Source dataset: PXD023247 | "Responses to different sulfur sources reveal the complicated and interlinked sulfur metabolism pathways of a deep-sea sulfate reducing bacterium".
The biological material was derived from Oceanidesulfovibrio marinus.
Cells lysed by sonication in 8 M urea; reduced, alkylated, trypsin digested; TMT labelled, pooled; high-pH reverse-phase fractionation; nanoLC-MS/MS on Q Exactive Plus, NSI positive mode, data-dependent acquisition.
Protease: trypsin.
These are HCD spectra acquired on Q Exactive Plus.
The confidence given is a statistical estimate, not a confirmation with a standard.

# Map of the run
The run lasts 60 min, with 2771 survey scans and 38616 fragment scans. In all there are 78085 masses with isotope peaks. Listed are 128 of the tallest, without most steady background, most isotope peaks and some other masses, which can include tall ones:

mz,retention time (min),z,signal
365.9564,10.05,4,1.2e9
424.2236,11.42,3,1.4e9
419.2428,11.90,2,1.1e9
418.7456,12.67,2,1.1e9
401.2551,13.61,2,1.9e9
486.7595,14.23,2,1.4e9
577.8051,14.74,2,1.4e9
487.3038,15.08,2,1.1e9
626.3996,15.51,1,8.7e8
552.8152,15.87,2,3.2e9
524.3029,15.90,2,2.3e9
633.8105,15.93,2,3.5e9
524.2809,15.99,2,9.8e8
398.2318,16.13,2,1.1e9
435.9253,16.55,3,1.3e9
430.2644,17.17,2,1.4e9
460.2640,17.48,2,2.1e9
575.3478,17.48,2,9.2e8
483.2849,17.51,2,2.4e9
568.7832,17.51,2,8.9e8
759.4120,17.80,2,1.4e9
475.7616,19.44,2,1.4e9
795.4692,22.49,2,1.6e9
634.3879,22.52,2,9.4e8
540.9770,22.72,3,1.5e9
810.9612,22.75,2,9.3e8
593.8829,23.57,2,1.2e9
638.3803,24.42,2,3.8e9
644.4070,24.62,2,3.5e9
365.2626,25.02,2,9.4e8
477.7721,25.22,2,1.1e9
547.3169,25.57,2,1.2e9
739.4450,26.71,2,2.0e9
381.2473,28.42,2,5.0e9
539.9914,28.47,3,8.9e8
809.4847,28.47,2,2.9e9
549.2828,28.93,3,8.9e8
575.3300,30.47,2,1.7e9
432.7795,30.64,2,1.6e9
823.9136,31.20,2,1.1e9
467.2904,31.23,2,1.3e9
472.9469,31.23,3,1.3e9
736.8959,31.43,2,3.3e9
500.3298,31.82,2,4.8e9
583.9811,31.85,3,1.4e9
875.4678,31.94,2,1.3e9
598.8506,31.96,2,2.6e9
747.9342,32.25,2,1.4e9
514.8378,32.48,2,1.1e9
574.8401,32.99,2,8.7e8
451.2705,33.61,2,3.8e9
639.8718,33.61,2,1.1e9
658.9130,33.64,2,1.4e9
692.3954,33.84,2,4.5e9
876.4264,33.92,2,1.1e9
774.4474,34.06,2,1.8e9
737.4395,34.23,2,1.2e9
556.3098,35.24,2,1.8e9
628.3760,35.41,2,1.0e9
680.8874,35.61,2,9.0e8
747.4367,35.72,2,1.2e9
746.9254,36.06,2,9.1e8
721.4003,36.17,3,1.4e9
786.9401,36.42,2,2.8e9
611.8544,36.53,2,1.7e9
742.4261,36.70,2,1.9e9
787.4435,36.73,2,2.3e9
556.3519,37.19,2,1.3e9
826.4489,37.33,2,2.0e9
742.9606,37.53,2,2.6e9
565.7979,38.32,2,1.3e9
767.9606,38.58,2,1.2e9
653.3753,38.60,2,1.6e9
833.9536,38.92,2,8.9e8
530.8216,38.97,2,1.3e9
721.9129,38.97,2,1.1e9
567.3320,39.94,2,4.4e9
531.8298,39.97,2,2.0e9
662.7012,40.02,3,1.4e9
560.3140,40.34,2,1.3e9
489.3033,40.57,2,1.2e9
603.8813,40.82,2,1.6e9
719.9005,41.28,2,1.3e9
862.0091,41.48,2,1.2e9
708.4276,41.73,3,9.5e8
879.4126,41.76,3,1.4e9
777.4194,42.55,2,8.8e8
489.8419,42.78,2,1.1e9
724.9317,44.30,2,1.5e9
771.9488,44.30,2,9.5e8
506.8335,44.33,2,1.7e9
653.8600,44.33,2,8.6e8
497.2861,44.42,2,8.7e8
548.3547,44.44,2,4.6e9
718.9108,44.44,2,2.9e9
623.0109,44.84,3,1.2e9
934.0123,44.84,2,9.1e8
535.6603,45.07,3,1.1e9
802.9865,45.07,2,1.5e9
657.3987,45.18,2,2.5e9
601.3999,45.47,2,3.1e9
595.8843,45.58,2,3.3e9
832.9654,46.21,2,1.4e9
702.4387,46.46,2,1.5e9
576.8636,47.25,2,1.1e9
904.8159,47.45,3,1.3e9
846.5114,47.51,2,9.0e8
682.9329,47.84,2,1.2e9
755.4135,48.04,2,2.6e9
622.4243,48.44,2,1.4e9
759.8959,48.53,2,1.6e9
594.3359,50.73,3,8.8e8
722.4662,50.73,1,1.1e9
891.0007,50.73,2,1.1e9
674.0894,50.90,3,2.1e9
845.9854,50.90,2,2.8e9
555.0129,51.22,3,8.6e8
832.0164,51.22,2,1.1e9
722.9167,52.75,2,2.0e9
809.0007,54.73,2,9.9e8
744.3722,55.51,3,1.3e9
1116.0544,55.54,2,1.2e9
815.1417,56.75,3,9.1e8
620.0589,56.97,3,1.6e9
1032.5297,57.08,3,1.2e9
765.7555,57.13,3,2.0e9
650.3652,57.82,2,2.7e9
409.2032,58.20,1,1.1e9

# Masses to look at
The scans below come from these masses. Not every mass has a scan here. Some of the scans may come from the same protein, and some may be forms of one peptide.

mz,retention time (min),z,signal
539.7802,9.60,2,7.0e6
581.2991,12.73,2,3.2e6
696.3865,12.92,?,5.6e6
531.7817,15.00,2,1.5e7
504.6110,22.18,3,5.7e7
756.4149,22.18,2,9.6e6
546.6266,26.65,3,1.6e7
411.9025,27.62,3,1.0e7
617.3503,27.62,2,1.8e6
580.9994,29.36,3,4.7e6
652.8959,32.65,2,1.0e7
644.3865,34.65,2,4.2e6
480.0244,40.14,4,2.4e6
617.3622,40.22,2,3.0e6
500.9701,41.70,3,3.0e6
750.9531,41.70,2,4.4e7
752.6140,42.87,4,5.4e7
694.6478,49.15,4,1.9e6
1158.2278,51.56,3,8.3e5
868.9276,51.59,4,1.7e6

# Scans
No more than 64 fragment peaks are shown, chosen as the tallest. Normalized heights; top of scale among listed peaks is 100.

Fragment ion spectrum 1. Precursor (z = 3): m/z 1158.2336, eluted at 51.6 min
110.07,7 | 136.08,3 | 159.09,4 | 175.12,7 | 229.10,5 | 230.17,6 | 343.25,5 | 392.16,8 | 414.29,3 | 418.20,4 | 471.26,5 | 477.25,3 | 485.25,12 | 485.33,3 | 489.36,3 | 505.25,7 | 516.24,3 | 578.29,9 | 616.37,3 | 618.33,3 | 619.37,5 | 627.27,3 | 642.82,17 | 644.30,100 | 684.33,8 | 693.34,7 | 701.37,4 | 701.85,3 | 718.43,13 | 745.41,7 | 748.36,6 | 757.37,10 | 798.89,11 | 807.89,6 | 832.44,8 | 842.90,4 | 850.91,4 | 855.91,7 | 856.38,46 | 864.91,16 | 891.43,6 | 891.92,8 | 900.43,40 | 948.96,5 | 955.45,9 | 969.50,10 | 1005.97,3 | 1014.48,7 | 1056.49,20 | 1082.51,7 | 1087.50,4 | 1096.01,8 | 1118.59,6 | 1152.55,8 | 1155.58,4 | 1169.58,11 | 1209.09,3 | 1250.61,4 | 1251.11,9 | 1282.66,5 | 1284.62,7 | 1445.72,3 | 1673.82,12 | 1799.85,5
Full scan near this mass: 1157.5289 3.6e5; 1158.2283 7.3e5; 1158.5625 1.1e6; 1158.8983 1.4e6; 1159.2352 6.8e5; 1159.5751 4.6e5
Annotation:
ion	m/z
y1 +R	175.12
y3 +NE	418.20
y5 +PE	644.30
y7 +PD	856.38
y8 +V	955.45
y9 +T	1056.49
y10 +I	1169.58
y11 +L	1282.66
y12 +Y	1445.72
y14 +PM	1673.82
b1 +(tmt)-L	343.25
b2 +A	414.29
b3 +A	485.33
b4 +M	616.37
b5 +E	745.41
b6 +S	832.44
b7 +H	969.50
b7²⁺	485.25
b8 +W	1155.58
b8²⁺	578.29
b9 +E	1284.62
b9²⁺	642.82
b10²⁺ +T	693.34
b11²⁺ +Q	757.37
b12²⁺ +T	807.89
b13²⁺ +N	864.91
b14 +A	1799.85
b14²⁺	900.43
b15²⁺ +P	948.96
b16²⁺ +M	1014.48
b17²⁺ +Y	1096.01
b18²⁺ +L	1152.55
b19²⁺ +I	1209.09
y5-NH3	627.27
b10-H2O²⁺	684.33
b11-H2O²⁺	748.36
b12-H2O²⁺	798.89
b13-H2O²⁺	855.91
b14-H2O²⁺	891.43
b14-NH3²⁺	891.92
b16-NH3²⁺	1005.97
b17-NH3²⁺	1087.50
b20-H2O²⁺	1250.61
b20-NH3²⁺	1251.11
internal PM	229.10
internal PMY	392.16
internal PMYL	505.25
internal PMYLI	618.33
imm(H)	110.07
imm(Y)	136.08
imm(W)	159.09
cleaved tag	230.17
Likeliest peptide: (tmt)-LAAMESHWETQTNAPMYLITVPDPENER
Confidence: 99%
Source protein: Cytochrome ubiquinol oxidase subunit I (E8L03_10240, A0ABX6NGE3)

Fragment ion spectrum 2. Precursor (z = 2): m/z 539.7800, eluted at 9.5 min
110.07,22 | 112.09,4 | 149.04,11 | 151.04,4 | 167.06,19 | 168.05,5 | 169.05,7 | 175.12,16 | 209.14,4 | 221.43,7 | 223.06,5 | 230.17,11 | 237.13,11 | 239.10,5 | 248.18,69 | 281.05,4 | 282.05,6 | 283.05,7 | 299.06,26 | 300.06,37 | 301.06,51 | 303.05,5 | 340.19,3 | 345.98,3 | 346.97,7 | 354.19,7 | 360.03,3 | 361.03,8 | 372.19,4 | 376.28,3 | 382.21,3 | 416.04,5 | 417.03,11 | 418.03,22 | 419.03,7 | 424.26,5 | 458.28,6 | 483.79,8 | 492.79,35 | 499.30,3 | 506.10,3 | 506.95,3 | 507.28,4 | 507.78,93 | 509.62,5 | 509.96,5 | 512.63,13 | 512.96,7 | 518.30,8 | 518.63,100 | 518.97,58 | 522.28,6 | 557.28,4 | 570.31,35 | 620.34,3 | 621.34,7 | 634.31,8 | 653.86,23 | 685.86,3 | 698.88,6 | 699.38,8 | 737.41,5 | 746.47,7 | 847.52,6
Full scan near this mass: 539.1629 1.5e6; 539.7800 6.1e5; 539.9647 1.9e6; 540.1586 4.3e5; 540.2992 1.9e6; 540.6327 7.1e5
Annotation:
ion	m/z
y1 +R	175.12
b2 +(tmt)-LD	458.28
y5-CH4SO	557.28
precursor-CH4SO²⁺	507.78
imm(R-NH3)	112.09
cleaved tag	230.17
Likeliest peptide: (tmt)-LDGQNM(ox)R
Confidence: 85%
Source protein: HAMP domain-containing protein (E8L03_02695, A0ABX6NCJ1)

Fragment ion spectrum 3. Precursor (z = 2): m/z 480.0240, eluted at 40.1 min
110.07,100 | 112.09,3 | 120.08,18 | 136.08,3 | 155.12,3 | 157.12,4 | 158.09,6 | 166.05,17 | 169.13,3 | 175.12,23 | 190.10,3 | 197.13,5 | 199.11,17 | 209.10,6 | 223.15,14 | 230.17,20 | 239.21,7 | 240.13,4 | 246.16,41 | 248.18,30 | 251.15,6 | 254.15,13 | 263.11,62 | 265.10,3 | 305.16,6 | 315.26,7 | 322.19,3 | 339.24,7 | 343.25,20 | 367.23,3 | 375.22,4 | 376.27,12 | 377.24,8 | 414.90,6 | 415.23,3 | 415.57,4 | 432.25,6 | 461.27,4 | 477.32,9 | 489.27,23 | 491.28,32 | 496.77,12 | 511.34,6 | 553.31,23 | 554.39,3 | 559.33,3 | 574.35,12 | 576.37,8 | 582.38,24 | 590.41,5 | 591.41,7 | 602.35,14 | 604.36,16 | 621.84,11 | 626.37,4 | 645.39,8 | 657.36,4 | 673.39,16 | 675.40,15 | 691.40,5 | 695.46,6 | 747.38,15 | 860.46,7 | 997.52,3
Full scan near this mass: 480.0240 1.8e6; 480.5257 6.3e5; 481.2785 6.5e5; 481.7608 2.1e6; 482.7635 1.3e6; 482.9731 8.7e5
Annotation: -
Likeliest peptide: unknown

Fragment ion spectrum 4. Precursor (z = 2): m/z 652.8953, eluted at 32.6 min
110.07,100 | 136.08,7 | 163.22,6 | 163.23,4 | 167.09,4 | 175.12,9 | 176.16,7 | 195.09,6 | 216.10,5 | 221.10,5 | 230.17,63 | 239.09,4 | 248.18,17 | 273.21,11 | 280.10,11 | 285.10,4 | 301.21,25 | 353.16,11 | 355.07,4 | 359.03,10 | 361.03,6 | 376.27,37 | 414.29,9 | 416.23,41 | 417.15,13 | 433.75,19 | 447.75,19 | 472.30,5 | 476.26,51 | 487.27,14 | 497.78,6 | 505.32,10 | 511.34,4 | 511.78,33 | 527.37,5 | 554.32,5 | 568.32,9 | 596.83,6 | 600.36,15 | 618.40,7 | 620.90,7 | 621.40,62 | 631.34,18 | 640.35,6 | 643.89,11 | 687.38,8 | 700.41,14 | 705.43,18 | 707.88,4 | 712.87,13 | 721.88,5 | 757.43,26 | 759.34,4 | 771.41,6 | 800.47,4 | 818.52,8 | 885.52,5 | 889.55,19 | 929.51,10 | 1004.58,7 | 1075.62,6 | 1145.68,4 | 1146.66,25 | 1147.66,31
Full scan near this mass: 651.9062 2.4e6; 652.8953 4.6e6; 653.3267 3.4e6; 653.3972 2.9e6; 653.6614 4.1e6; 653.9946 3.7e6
Annotation:
ion	m/z
y1 +K(tmt)	376.27
y2 +E	505.32
y3 +L	618.40
y4 +S	705.43
y5 +L	818.52
y6 +A	889.55
y7 +N(deam)	1004.58
b1 +(tmt)-A	301.21
b2 +N(deam)	416.23
b3 +A	487.27
b4 +L	600.36
b5 +S	687.38
b6 +L	800.47
b7 +E	929.51
a1	273.21
precursor-H2O²⁺	643.89
cleaved tag	230.17
Likeliest peptide: (tmt)-AN(deam)ALSLEK(tmt)
Confidence: 99%
Source protein: HAMP domain-containing protein (E8L03_02695, A0ABX6NCJ1)

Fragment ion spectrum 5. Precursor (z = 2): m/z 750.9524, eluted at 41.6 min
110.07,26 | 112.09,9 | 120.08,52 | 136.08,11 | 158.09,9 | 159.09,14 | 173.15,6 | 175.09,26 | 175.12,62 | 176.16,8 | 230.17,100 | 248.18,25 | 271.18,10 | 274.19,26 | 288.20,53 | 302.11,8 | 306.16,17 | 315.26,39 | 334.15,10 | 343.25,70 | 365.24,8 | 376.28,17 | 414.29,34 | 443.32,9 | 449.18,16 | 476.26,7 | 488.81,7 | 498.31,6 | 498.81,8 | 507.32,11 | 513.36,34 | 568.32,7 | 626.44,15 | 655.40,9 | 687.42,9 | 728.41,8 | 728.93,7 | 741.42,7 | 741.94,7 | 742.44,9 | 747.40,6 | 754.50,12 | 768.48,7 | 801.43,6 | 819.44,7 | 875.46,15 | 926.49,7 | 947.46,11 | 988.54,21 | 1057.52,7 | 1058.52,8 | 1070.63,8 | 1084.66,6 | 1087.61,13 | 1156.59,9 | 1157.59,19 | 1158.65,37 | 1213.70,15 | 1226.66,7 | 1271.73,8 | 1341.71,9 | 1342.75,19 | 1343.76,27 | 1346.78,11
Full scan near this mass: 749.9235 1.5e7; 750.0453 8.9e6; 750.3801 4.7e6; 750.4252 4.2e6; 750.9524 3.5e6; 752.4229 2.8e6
Annotation:
ion	m/z
y1 +R	175.12
y2 +L	288.20
y7	747.40
y8 +Q	875.46
y9 +I	988.54
y10 +V	1087.61
y11 +A	1158.65
b1 +(tmt)-I	343.25
b2 +A	414.29
b3 +V	513.36
b4 +I	626.44
b5 +Q	754.50
b9	1084.66
b10 +E	1213.70
y1-NH3	158.09
y2-NH3	271.18
a1	315.26
precursor-H2O²⁺	741.94
precursor-NH3²⁺	742.44
imm(R-NH3)	112.09
cleaved tag	230.17
Likeliest peptide: (tmt)-IAVIQSTAAELR
Confidence: 99%
Source protein: HAMP domain-containing protein (E8L03_02695, A0ABX6NCJ1)

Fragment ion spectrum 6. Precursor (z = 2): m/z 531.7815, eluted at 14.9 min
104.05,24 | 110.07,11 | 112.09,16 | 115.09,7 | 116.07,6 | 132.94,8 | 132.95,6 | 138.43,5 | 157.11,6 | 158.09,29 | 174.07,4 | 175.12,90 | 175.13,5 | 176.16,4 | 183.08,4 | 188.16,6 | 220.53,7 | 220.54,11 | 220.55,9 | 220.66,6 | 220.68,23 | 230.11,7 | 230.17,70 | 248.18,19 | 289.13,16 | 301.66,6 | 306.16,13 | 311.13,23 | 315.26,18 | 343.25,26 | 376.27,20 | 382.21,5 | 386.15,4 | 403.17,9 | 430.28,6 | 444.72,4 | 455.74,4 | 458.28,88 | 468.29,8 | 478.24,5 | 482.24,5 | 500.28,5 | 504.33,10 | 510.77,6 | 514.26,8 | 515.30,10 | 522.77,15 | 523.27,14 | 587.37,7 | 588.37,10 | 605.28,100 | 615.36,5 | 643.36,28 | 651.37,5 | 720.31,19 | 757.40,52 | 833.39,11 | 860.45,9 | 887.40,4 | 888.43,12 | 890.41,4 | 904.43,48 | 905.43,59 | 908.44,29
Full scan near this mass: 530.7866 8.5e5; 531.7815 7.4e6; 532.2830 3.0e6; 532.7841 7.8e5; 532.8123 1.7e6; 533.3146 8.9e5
Annotation:
ion	m/z
y1 +R	175.12
y2 +M	306.16
y5 +GQN	605.28
y6 +D	720.31
b1 +(tmt)-L	343.25
b2 +D	458.28
b3 +G	515.30
b4 +Q	643.36
b5 +N	757.40
y1-H2O	157.11
y1-NH3	158.09
y2-NH3	289.13
y3-NH3	403.17
a1	315.26
a2	430.28
a4	615.36
precursor-H2O²⁺	522.77
precursor-NH3²⁺	523.27
imm(M)	104.05
imm(R-NH3)	112.09
cleaved tag	230.17
Likeliest peptide: (tmt)-LDGQNMR
Confidence: 99%
Source protein: HAMP domain-containing protein (E8L03_02695, A0ABX6NCJ1)

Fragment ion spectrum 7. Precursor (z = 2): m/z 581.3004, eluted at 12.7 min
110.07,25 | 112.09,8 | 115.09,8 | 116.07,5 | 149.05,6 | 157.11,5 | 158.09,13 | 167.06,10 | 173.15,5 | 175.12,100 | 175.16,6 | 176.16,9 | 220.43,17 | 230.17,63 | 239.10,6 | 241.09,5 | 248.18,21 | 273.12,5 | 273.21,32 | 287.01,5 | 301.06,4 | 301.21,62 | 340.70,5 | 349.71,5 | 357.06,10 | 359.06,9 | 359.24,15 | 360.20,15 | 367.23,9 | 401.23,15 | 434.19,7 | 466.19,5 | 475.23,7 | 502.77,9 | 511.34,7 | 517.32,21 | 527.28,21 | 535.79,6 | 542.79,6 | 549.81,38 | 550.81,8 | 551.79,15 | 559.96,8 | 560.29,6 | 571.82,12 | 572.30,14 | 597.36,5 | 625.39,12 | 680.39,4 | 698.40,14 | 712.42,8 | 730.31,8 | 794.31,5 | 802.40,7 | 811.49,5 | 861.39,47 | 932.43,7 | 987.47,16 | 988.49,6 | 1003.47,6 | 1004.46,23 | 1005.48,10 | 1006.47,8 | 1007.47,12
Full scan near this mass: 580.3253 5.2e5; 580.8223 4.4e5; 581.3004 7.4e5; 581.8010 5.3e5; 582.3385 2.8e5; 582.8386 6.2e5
Annotation:
ion	m/z
y1 +R	175.12
y7	861.39
b1 +(tmt)-A	301.21
b3 +PL	511.34
b4 +N	625.39
b5 +S	712.42
b7 +C(cam)D	987.47
y1-H2O	157.11
y1-NH3	158.09
y2-NH3	273.12
a1	273.21
imm(R-NH3)	112.09
cleaved tag	230.17
Likeliest peptide: (tmt)-APLNSC(cam)DR
Confidence: 99%
Source protein: VanZ family protein (E8L03_08505, A0ABX6NEF5)

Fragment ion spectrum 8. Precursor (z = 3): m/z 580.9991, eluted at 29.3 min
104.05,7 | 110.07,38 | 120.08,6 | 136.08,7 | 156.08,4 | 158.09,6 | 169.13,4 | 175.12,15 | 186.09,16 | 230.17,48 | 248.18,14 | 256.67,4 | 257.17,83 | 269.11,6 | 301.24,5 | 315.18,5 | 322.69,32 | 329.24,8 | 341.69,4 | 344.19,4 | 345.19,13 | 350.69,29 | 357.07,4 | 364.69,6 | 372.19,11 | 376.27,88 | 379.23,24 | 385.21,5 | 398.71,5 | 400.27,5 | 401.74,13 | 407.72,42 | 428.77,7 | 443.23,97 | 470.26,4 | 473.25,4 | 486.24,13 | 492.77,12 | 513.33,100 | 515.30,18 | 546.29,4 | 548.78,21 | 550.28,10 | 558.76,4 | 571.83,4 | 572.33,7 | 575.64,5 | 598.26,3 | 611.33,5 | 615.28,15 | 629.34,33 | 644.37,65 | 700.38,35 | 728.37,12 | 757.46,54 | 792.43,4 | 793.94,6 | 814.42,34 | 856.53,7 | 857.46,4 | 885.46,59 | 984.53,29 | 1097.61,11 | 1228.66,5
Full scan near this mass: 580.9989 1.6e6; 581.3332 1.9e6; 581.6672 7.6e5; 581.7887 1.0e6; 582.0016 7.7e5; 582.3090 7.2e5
Annotation:
ion	m/z
y1 +K(tmt)	376.27
y2 +H	513.33
y2²⁺	257.17
y3 +M	644.37
y3²⁺	322.69
y4 +L	757.46
y4²⁺	379.23
y5 +V	856.53
y5²⁺	428.77
b1 +(tmt)-V	329.24
b2 +A	400.27
b3 +D	515.30
b4 +G	572.33
b5 +G	629.34
b6 +A	700.38
b7 +N	814.42
b8 +A	885.46
b9 +V	984.53
b10 +L	1097.61
b11 +M	1228.66
b5-H2O	611.33
a1	301.24
a8	857.46
internal AN-CO	158.09
internal AN	186.09
internal MH	269.11
imm(M)	104.05
imm(H)	110.07
cleaved tag	230.17
Likeliest peptide: (tmt)-VADGGANAVLMHK(tmt)
Confidence: 99%
Source protein: 2-amino-3,7-dideoxy-D-threo-hept-6-ulosonate synthase (DQK91_05055, A0A6P1ZNY8)

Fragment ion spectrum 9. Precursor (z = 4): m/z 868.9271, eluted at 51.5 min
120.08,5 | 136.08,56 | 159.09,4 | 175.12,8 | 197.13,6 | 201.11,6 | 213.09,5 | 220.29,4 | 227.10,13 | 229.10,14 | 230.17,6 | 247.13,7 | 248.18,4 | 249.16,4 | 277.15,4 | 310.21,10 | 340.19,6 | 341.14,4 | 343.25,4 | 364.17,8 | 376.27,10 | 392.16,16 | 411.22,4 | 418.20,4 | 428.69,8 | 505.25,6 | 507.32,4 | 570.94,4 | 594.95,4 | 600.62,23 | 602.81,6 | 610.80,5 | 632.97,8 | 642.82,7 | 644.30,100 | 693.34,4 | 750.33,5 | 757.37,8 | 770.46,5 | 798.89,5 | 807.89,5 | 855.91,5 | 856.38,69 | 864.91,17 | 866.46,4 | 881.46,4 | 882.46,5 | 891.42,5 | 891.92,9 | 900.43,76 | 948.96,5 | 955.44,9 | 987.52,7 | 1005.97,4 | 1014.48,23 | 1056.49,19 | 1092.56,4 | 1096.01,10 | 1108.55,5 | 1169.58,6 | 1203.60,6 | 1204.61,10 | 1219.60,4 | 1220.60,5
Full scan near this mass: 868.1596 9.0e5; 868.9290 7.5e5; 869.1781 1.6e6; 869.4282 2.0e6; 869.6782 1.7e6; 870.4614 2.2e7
The same neutral mass as scan 1, in a different charge state and at about the same time. Recurring here: that scan's b17²⁺, y1, y3, y5, y7, y8, y9 and y10.
Annotation:
ion	m/z
y1 +R	175.12
y3 +NE	418.20
y5 +PE	644.30
y7 +PD	856.38
y7²⁺	428.69
y8 +V	955.44
y9 +T	1056.49
y10 +I	1169.58
b1 +(tmt)-L	343.25
b9²⁺	642.82
b10²⁺ +T	693.34
b11²⁺ +Q	757.37
b12²⁺ +T	807.89
b13²⁺ +N	864.91
b14²⁺ +A	900.43
b15²⁺ +P	948.96
b16²⁺ +M	1014.48
b17²⁺ +Y	1096.01
b12-H2O²⁺	798.89
b13-H2O²⁺	855.91
b14-H2O²⁺	891.42
b14-NH3²⁺	891.92
b16-NH3²⁺	1005.97
internal VP	197.13
internal PM-CO	201.11
internal PD	213.09
internal PE	227.10
internal PM	229.10
internal YL-CO	249.16
internal YL	277.15
internal PEN	341.14
internal PMY	392.16
internal PMYL	505.25
imm(Y)	136.08
imm(W)	159.09
cleaved tag	230.17
Likeliest peptide: (tmt)-LAAMESHWETQTNAPMYLITVPDPENER
Confidence: 99%
Source protein: Cytochrome ubiquinol oxidase subunit I (E8L03_10240, A0ABX6NGE3)

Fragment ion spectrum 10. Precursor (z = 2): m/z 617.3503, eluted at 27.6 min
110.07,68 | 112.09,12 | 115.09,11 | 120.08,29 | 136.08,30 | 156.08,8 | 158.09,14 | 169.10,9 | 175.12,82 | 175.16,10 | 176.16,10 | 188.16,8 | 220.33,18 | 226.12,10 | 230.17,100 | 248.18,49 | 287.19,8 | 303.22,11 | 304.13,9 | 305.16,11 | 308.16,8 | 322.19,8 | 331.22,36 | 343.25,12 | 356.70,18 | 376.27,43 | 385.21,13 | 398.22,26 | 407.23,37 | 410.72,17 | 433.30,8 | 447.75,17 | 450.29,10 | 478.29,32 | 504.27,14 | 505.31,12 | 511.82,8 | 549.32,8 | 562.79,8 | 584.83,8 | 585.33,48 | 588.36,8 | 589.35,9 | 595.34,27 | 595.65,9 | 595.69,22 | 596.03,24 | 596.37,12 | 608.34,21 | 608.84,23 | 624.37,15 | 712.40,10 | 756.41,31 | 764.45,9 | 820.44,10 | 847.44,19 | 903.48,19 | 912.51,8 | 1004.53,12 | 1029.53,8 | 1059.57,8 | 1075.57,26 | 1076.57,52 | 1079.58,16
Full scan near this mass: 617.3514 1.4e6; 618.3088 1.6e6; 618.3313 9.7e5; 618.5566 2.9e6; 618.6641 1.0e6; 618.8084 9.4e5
Annotation:
ion	m/z
y1 +R	175.12
y2 +F	322.19
y6	756.41
y7 +F	903.48
b1 +(tmt)-T	331.22
b2 +F	478.29
b4 +PH	712.40
b4²⁺	356.70
b5²⁺ +T	407.23
b6 +V	912.51
b7 +F	1059.57
y1-NH3	158.09
y2-NH3	305.16
b5-H2O²⁺	398.22
b6-H2O²⁺	447.75
a1	303.22
a2	450.29
precursor-H2O²⁺	608.34
precursor-NH3²⁺	608.84
imm(H)	110.07
imm(R-NH3)	112.09
imm(F)	120.08
cleaved tag	230.17
Likeliest peptide: (tmt)-TFPHTVFR
Confidence: 99%
Source protein: HAMP domain-containing protein (E8L03_06465, A0ABX6NE57)

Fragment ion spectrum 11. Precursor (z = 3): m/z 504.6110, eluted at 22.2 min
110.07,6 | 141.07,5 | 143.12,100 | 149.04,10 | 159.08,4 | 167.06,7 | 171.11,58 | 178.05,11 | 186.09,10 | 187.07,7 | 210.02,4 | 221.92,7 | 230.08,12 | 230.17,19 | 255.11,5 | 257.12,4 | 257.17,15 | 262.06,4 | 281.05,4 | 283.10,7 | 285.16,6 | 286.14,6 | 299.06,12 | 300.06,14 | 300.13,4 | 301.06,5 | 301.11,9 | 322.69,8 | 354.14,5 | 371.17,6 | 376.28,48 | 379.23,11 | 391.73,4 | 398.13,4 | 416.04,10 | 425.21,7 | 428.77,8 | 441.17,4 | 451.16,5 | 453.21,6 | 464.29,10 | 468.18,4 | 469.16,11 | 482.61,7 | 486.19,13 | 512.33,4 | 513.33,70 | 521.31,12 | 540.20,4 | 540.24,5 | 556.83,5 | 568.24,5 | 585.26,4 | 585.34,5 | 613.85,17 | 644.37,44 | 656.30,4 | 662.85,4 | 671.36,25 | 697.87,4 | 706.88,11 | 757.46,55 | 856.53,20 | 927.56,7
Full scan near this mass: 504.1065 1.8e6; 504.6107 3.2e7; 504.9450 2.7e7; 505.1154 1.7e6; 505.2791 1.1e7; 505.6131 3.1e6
Against scan 8, this peptide measures about 229.16 Da lighter. The peaks in common include scan 8's y2, y2²⁺, y3, y3²⁺, y4, y4²⁺, y5 and y5²⁺. Shifted by that mass: scan 8's b2 to 171.11, b3 to 286.14, b7 to 585.26, b8 to 656.30.
Annotation:
ion	m/z
y1 +K(tmt)	376.28
y2 +H	513.33
y2²⁺	257.17
y3 +M	644.37
y3²⁺	322.69
y4 +L	757.46
y4²⁺	379.23
y5 +V	856.53
y5²⁺	428.77
y6 +A	927.56
y6²⁺	464.29
y7²⁺ +N	521.31
y8²⁺ +A	556.83
y9²⁺ +G	585.34
y10²⁺ +G	613.85
y11²⁺ +D	671.36
y12²⁺ +A	706.88
b2 +VA	171.11
b3 +D	286.14
b7	585.26
b8 +A	656.30
y11-NH3²⁺	662.85
y12-H2O²⁺	697.87
b6-H2O	453.21
b7-NH3	568.24
a2	143.12
internal AD-CO	159.08
internal AN	186.09
internal AD	187.07
internal DGG	230.08
internal ANA	257.12
internal NAV	285.16
internal GGAN	300.13
internal ADGG	301.11
imm(H)	110.07
cleaved tag	230.17
Likeliest peptide: VADGGANAVLMHK(tmt)
Confidence: 99%
Source protein: 2-amino-3,7-dideoxy-D-threo-hept-6-ulosonate synthase (DQK91_05055, A0A6P1ZNY8)

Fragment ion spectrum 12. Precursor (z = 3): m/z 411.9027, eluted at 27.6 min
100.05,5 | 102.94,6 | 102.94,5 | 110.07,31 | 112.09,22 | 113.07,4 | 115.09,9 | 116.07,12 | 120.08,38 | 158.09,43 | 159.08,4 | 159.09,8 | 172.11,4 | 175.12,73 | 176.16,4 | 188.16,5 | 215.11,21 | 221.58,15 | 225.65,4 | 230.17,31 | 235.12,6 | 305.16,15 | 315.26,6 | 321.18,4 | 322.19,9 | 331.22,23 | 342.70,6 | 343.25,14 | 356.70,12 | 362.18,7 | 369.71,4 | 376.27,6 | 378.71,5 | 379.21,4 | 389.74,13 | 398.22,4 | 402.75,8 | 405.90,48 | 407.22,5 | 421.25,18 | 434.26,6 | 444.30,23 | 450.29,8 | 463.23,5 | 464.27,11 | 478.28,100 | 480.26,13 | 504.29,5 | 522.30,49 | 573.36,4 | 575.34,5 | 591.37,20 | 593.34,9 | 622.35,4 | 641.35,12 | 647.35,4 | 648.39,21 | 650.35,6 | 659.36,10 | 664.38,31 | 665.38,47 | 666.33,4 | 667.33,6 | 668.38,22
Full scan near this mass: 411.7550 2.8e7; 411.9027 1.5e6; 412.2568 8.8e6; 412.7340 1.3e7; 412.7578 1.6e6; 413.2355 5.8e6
The same neutral mass as scan 10, in a different charge state and at about the same time. Shared peaks include scan 10's b1, b2, b4²⁺, b5²⁺, y1 and y2.
Annotation:
ion	m/z
y1 +R	175.12
y2 +F	322.19
y3 +V	421.25
y4 +T	522.30
y5 +H	659.36
y6²⁺ +P	378.71
b1 +(tmt)-T	331.22
b2 +F	478.28
b3 +P	575.34
b4²⁺ +H	356.70
b5²⁺ +T	407.22
y1-NH3	158.09
y2-NH3	305.16
y4-H2O	504.29
y5-H2O	641.35
y5-H2O²⁺	321.18
y6-H2O²⁺	369.71
b5-H2O²⁺	398.22
a2	450.29
precursor-H2O³⁺	405.90
internal PH	235.12
imm(H)	110.07
imm(R-NH3)	112.09
imm(F)	120.08
cleaved tag	230.17
Likeliest peptide: (tmt)-TFPHTVFR
Confidence: 99%
Source protein: HAMP domain-containing protein (E8L03_06465, A0ABX6NE57)

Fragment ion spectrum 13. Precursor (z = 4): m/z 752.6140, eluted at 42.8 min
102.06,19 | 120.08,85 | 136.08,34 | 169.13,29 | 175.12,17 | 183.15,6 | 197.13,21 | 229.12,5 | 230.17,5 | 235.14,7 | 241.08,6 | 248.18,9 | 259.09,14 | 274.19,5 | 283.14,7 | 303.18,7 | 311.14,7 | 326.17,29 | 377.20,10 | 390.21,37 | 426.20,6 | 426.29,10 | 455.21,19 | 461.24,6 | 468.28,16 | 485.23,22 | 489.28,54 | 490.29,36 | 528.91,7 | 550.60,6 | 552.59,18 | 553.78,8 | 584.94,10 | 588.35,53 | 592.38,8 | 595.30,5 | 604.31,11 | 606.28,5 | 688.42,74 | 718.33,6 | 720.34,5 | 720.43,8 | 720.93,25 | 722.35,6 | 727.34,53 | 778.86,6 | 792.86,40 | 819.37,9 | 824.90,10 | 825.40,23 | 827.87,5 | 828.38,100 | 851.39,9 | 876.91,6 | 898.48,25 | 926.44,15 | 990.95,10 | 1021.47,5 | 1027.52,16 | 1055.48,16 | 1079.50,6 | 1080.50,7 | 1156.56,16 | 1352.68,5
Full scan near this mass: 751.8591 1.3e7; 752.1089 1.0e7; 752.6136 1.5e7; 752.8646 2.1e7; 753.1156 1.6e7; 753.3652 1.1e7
Annotation: -
Likeliest peptide: unidentified

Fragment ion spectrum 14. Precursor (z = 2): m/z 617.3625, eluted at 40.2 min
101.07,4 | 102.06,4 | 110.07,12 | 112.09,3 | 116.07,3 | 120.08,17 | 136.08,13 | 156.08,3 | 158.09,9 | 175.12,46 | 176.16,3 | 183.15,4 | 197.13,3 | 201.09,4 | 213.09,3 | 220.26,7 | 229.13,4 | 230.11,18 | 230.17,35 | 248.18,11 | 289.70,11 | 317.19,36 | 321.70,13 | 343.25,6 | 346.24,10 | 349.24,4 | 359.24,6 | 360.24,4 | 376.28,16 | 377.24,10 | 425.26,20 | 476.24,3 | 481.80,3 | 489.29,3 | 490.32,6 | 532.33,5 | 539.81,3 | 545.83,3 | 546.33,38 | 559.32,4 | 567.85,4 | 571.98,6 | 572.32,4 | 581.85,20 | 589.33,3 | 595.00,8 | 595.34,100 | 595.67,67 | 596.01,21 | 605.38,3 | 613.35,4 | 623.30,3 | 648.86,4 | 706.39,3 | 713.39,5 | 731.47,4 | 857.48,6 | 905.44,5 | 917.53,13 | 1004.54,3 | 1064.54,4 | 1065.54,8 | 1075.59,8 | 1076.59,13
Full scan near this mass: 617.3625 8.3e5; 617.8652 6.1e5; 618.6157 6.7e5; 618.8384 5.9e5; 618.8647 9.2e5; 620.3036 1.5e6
Annotation:
ion	m/z
y1 +R	175.12
y3 +AA	317.19
y8	857.48
b1 +(tmt)-F	377.24
b2 +L	490.32
b4 +QI	731.47
b6 +AD	917.53
y1-NH3	158.09
y2-NH3	229.13
a1	349.24
imm(Q)	101.07
imm(R-NH3)	112.09
imm(F)	120.08
cleaved tag	230.17
Likeliest peptide: (tmt)-FLQIADAAR
Confidence: 95%
Source protein: HAMP domain-containing protein (E8L03_06465, A0ABX6NE57)

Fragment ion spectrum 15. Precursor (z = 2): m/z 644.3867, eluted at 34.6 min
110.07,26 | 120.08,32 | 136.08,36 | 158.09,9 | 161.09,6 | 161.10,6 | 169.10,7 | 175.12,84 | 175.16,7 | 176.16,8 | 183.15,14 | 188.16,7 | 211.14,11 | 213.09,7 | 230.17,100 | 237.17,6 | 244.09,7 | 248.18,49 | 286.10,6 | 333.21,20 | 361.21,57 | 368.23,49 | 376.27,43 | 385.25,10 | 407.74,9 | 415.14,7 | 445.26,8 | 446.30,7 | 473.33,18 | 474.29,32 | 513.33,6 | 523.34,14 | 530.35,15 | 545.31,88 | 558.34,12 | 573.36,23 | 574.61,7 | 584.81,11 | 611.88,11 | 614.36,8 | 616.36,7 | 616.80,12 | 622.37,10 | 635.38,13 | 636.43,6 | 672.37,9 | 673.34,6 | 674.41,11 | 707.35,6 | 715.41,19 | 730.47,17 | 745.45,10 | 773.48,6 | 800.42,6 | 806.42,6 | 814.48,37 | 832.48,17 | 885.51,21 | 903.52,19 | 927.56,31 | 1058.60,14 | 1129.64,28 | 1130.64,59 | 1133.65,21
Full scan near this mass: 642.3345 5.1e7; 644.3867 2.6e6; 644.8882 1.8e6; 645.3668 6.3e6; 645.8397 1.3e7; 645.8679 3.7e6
Annotation:
ion	m/z
y1 +R	175.12
y3 +PI	385.25
y6 +ASA	614.36
y7 +T	715.41
y8 +V	814.48
y8²⁺	407.74
y9 +I	927.56
b1 +(tmt)-M	361.21
b2 +I	474.29
b3 +V	573.36
b4 +T	674.41
b5 +A	745.45
b6 +S	832.48
b7 +A	903.52
y1-NH3	158.09
y3-NH3	368.23
b7-H2O	885.51
a1	333.21
a2	446.30
precursor-H2O²⁺	635.38
cleaved tag	230.17
Likeliest peptide: (tmt)-MIVTASAPIR
Confidence: 99%
Source protein: HAMP domain-containing protein (E8L03_06465, A0ABX6NE57)

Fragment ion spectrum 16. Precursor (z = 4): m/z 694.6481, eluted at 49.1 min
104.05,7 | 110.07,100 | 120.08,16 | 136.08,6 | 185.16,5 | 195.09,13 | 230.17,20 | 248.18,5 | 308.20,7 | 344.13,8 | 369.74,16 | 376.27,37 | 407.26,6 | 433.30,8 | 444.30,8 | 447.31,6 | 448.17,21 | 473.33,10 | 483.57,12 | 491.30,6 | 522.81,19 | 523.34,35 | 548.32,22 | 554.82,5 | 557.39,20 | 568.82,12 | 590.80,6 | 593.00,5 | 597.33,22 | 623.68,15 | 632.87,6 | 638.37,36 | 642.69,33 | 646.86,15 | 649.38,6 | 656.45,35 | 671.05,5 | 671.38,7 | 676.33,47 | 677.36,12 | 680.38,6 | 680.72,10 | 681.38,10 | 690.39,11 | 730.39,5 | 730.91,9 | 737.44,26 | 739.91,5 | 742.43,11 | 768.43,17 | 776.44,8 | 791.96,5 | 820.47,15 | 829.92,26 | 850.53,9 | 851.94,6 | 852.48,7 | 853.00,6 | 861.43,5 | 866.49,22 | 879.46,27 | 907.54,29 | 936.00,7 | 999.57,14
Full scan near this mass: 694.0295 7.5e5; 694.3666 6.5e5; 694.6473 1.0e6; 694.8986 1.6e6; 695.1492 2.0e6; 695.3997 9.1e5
Annotation:
ion	m/z
y1 +K(tmt)	376.27
y2 +F	523.34
y3 +D	638.37
y4 +V	737.44
y5 +L	850.53
y6 +G	907.54
y7²⁺ +H	522.81
y10²⁺ +GPV	649.38
y12²⁺ +SV	742.43
y13²⁺ +V	791.96
y14²⁺ +G	820.47
y15³⁺ +H	593.00
b2 +(tmt)-TI	444.30
b3 +I	557.39
b4 +V	656.45
b7 +PMD	999.57
b8²⁺ +H	568.82
b9²⁺ +G	597.33
b10²⁺ +V	646.86
b11²⁺ +S	690.39
b12²⁺ +V	739.91
b13²⁺ +G	768.43
b15²⁺ +PV	866.49
b16³⁺ +H	623.68
b17³⁺ +G	642.69
b18³⁺ +L	680.38
b11-H2O²⁺	681.38
b12-H2O²⁺	730.91
internal HG	195.09
internal PMD	344.13
imm(M)	104.05
imm(H)	110.07
imm(F)	120.08
cleaved tag	230.17
b18³⁺ isotope	680.72
Likeliest peptide: (tmt)-TIIVPMDHGVSVGPVHGLVDFK(tmt)
Confidence: 99%
Source protein: 2-amino-3,7-dideoxy-D-threo-hept-6-ulosonate synthase (DQK91_05055, A0A6P1ZNY8)

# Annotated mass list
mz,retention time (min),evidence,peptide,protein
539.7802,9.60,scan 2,(tmt)-LDGQNM(ox)R,HAMP domain-containing protein (A0ABX6NCJ1)
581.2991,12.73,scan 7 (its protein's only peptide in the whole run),(tmt)-APLNSC(cam)DR,VanZ family protein (A0ABX6NEF5) (rests on one peptide)
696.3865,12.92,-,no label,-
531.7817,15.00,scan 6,(tmt)-LDGQNMR,HAMP domain-containing protein (A0ABX6NCJ1)
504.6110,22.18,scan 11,VADGGANAVLMHK(tmt),"2-amino-3,7-dideoxy-D-threo-hept-6-ulosonate synthase (A0A6P1ZNY8)"
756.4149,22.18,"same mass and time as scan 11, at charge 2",VADGGANAVLMHK(tmt),"2-amino-3,7-dideoxy-D-threo-hept-6-ulosonate synthase (A0A6P1ZNY8)"
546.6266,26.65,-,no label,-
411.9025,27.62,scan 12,(tmt)-TFPHTVFR,HAMP domain-containing protein (A0ABX6NE57)
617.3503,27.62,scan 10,(tmt)-TFPHTVFR,HAMP domain-containing protein (A0ABX6NE57)
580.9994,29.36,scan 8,(tmt)-VADGGANAVLMHK(tmt),"2-amino-3,7-dideoxy-D-threo-hept-6-ulosonate synthase (A0A6P1ZNY8)"
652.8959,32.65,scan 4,(tmt)-AN(deam)ALSLEK(tmt),HAMP domain-containing protein (A0ABX6NCJ1)
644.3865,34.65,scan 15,(tmt)-MIVTASAPIR,HAMP domain-containing protein (A0ABX6NE57)
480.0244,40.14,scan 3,no label,-
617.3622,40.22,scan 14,(tmt)-FLQIADAAR,HAMP domain-containing protein (A0ABX6NE57)
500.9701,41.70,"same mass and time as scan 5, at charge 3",(tmt)-IAVIQSTAAELR,HAMP domain-containing protein (A0ABX6NCJ1)
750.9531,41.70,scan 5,(tmt)-IAVIQSTAAELR,HAMP domain-containing protein (A0ABX6NCJ1)
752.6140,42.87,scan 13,no label,-
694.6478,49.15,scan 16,(tmt)-TIIVPMDHGVSVGPVHGLVDFK(tmt),"2-amino-3,7-dideoxy-D-threo-hept-6-ulosonate synthase (A0A6P1ZNY8)"
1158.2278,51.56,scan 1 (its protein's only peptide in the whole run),(tmt)-LAAMESHWETQTNAPMYLITVPDPENER,Cytochrome ubiquinol oxidase subunit I (A0ABX6NGE3) (rests on one peptide)
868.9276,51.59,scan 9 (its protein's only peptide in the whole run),(tmt)-LAAMESHWETQTNAPMYLITVPDPENER,Cytochrome ubiquinol oxidase subunit I (A0ABX6NGE3) (rests on one peptide)

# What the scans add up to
- Scans 2, 4, 5 and 6: 3 peptides of HAMP domain-containing protein (E8L03_02695, A0ABX6NCJ1). These scans cover residues 40-47, 81-92 and 154-160 of its 732 residues.
- Scans 8, 11 and 16: 2 peptides of 2-amino-3,7-dideoxy-D-threo-hept-6-ulosonate synthase (DQK91_05055, A0A6P1ZNY8). These scans cover residues 20-41 and 47-59 of its 268 residues.
- Scans 10, 12, 14 and 15: 3 peptides of HAMP domain-containing protein (E8L03_06465, A0ABX6NE57). These scans cover residues 177-184, 238-247 and 430-438 of its 725 residues.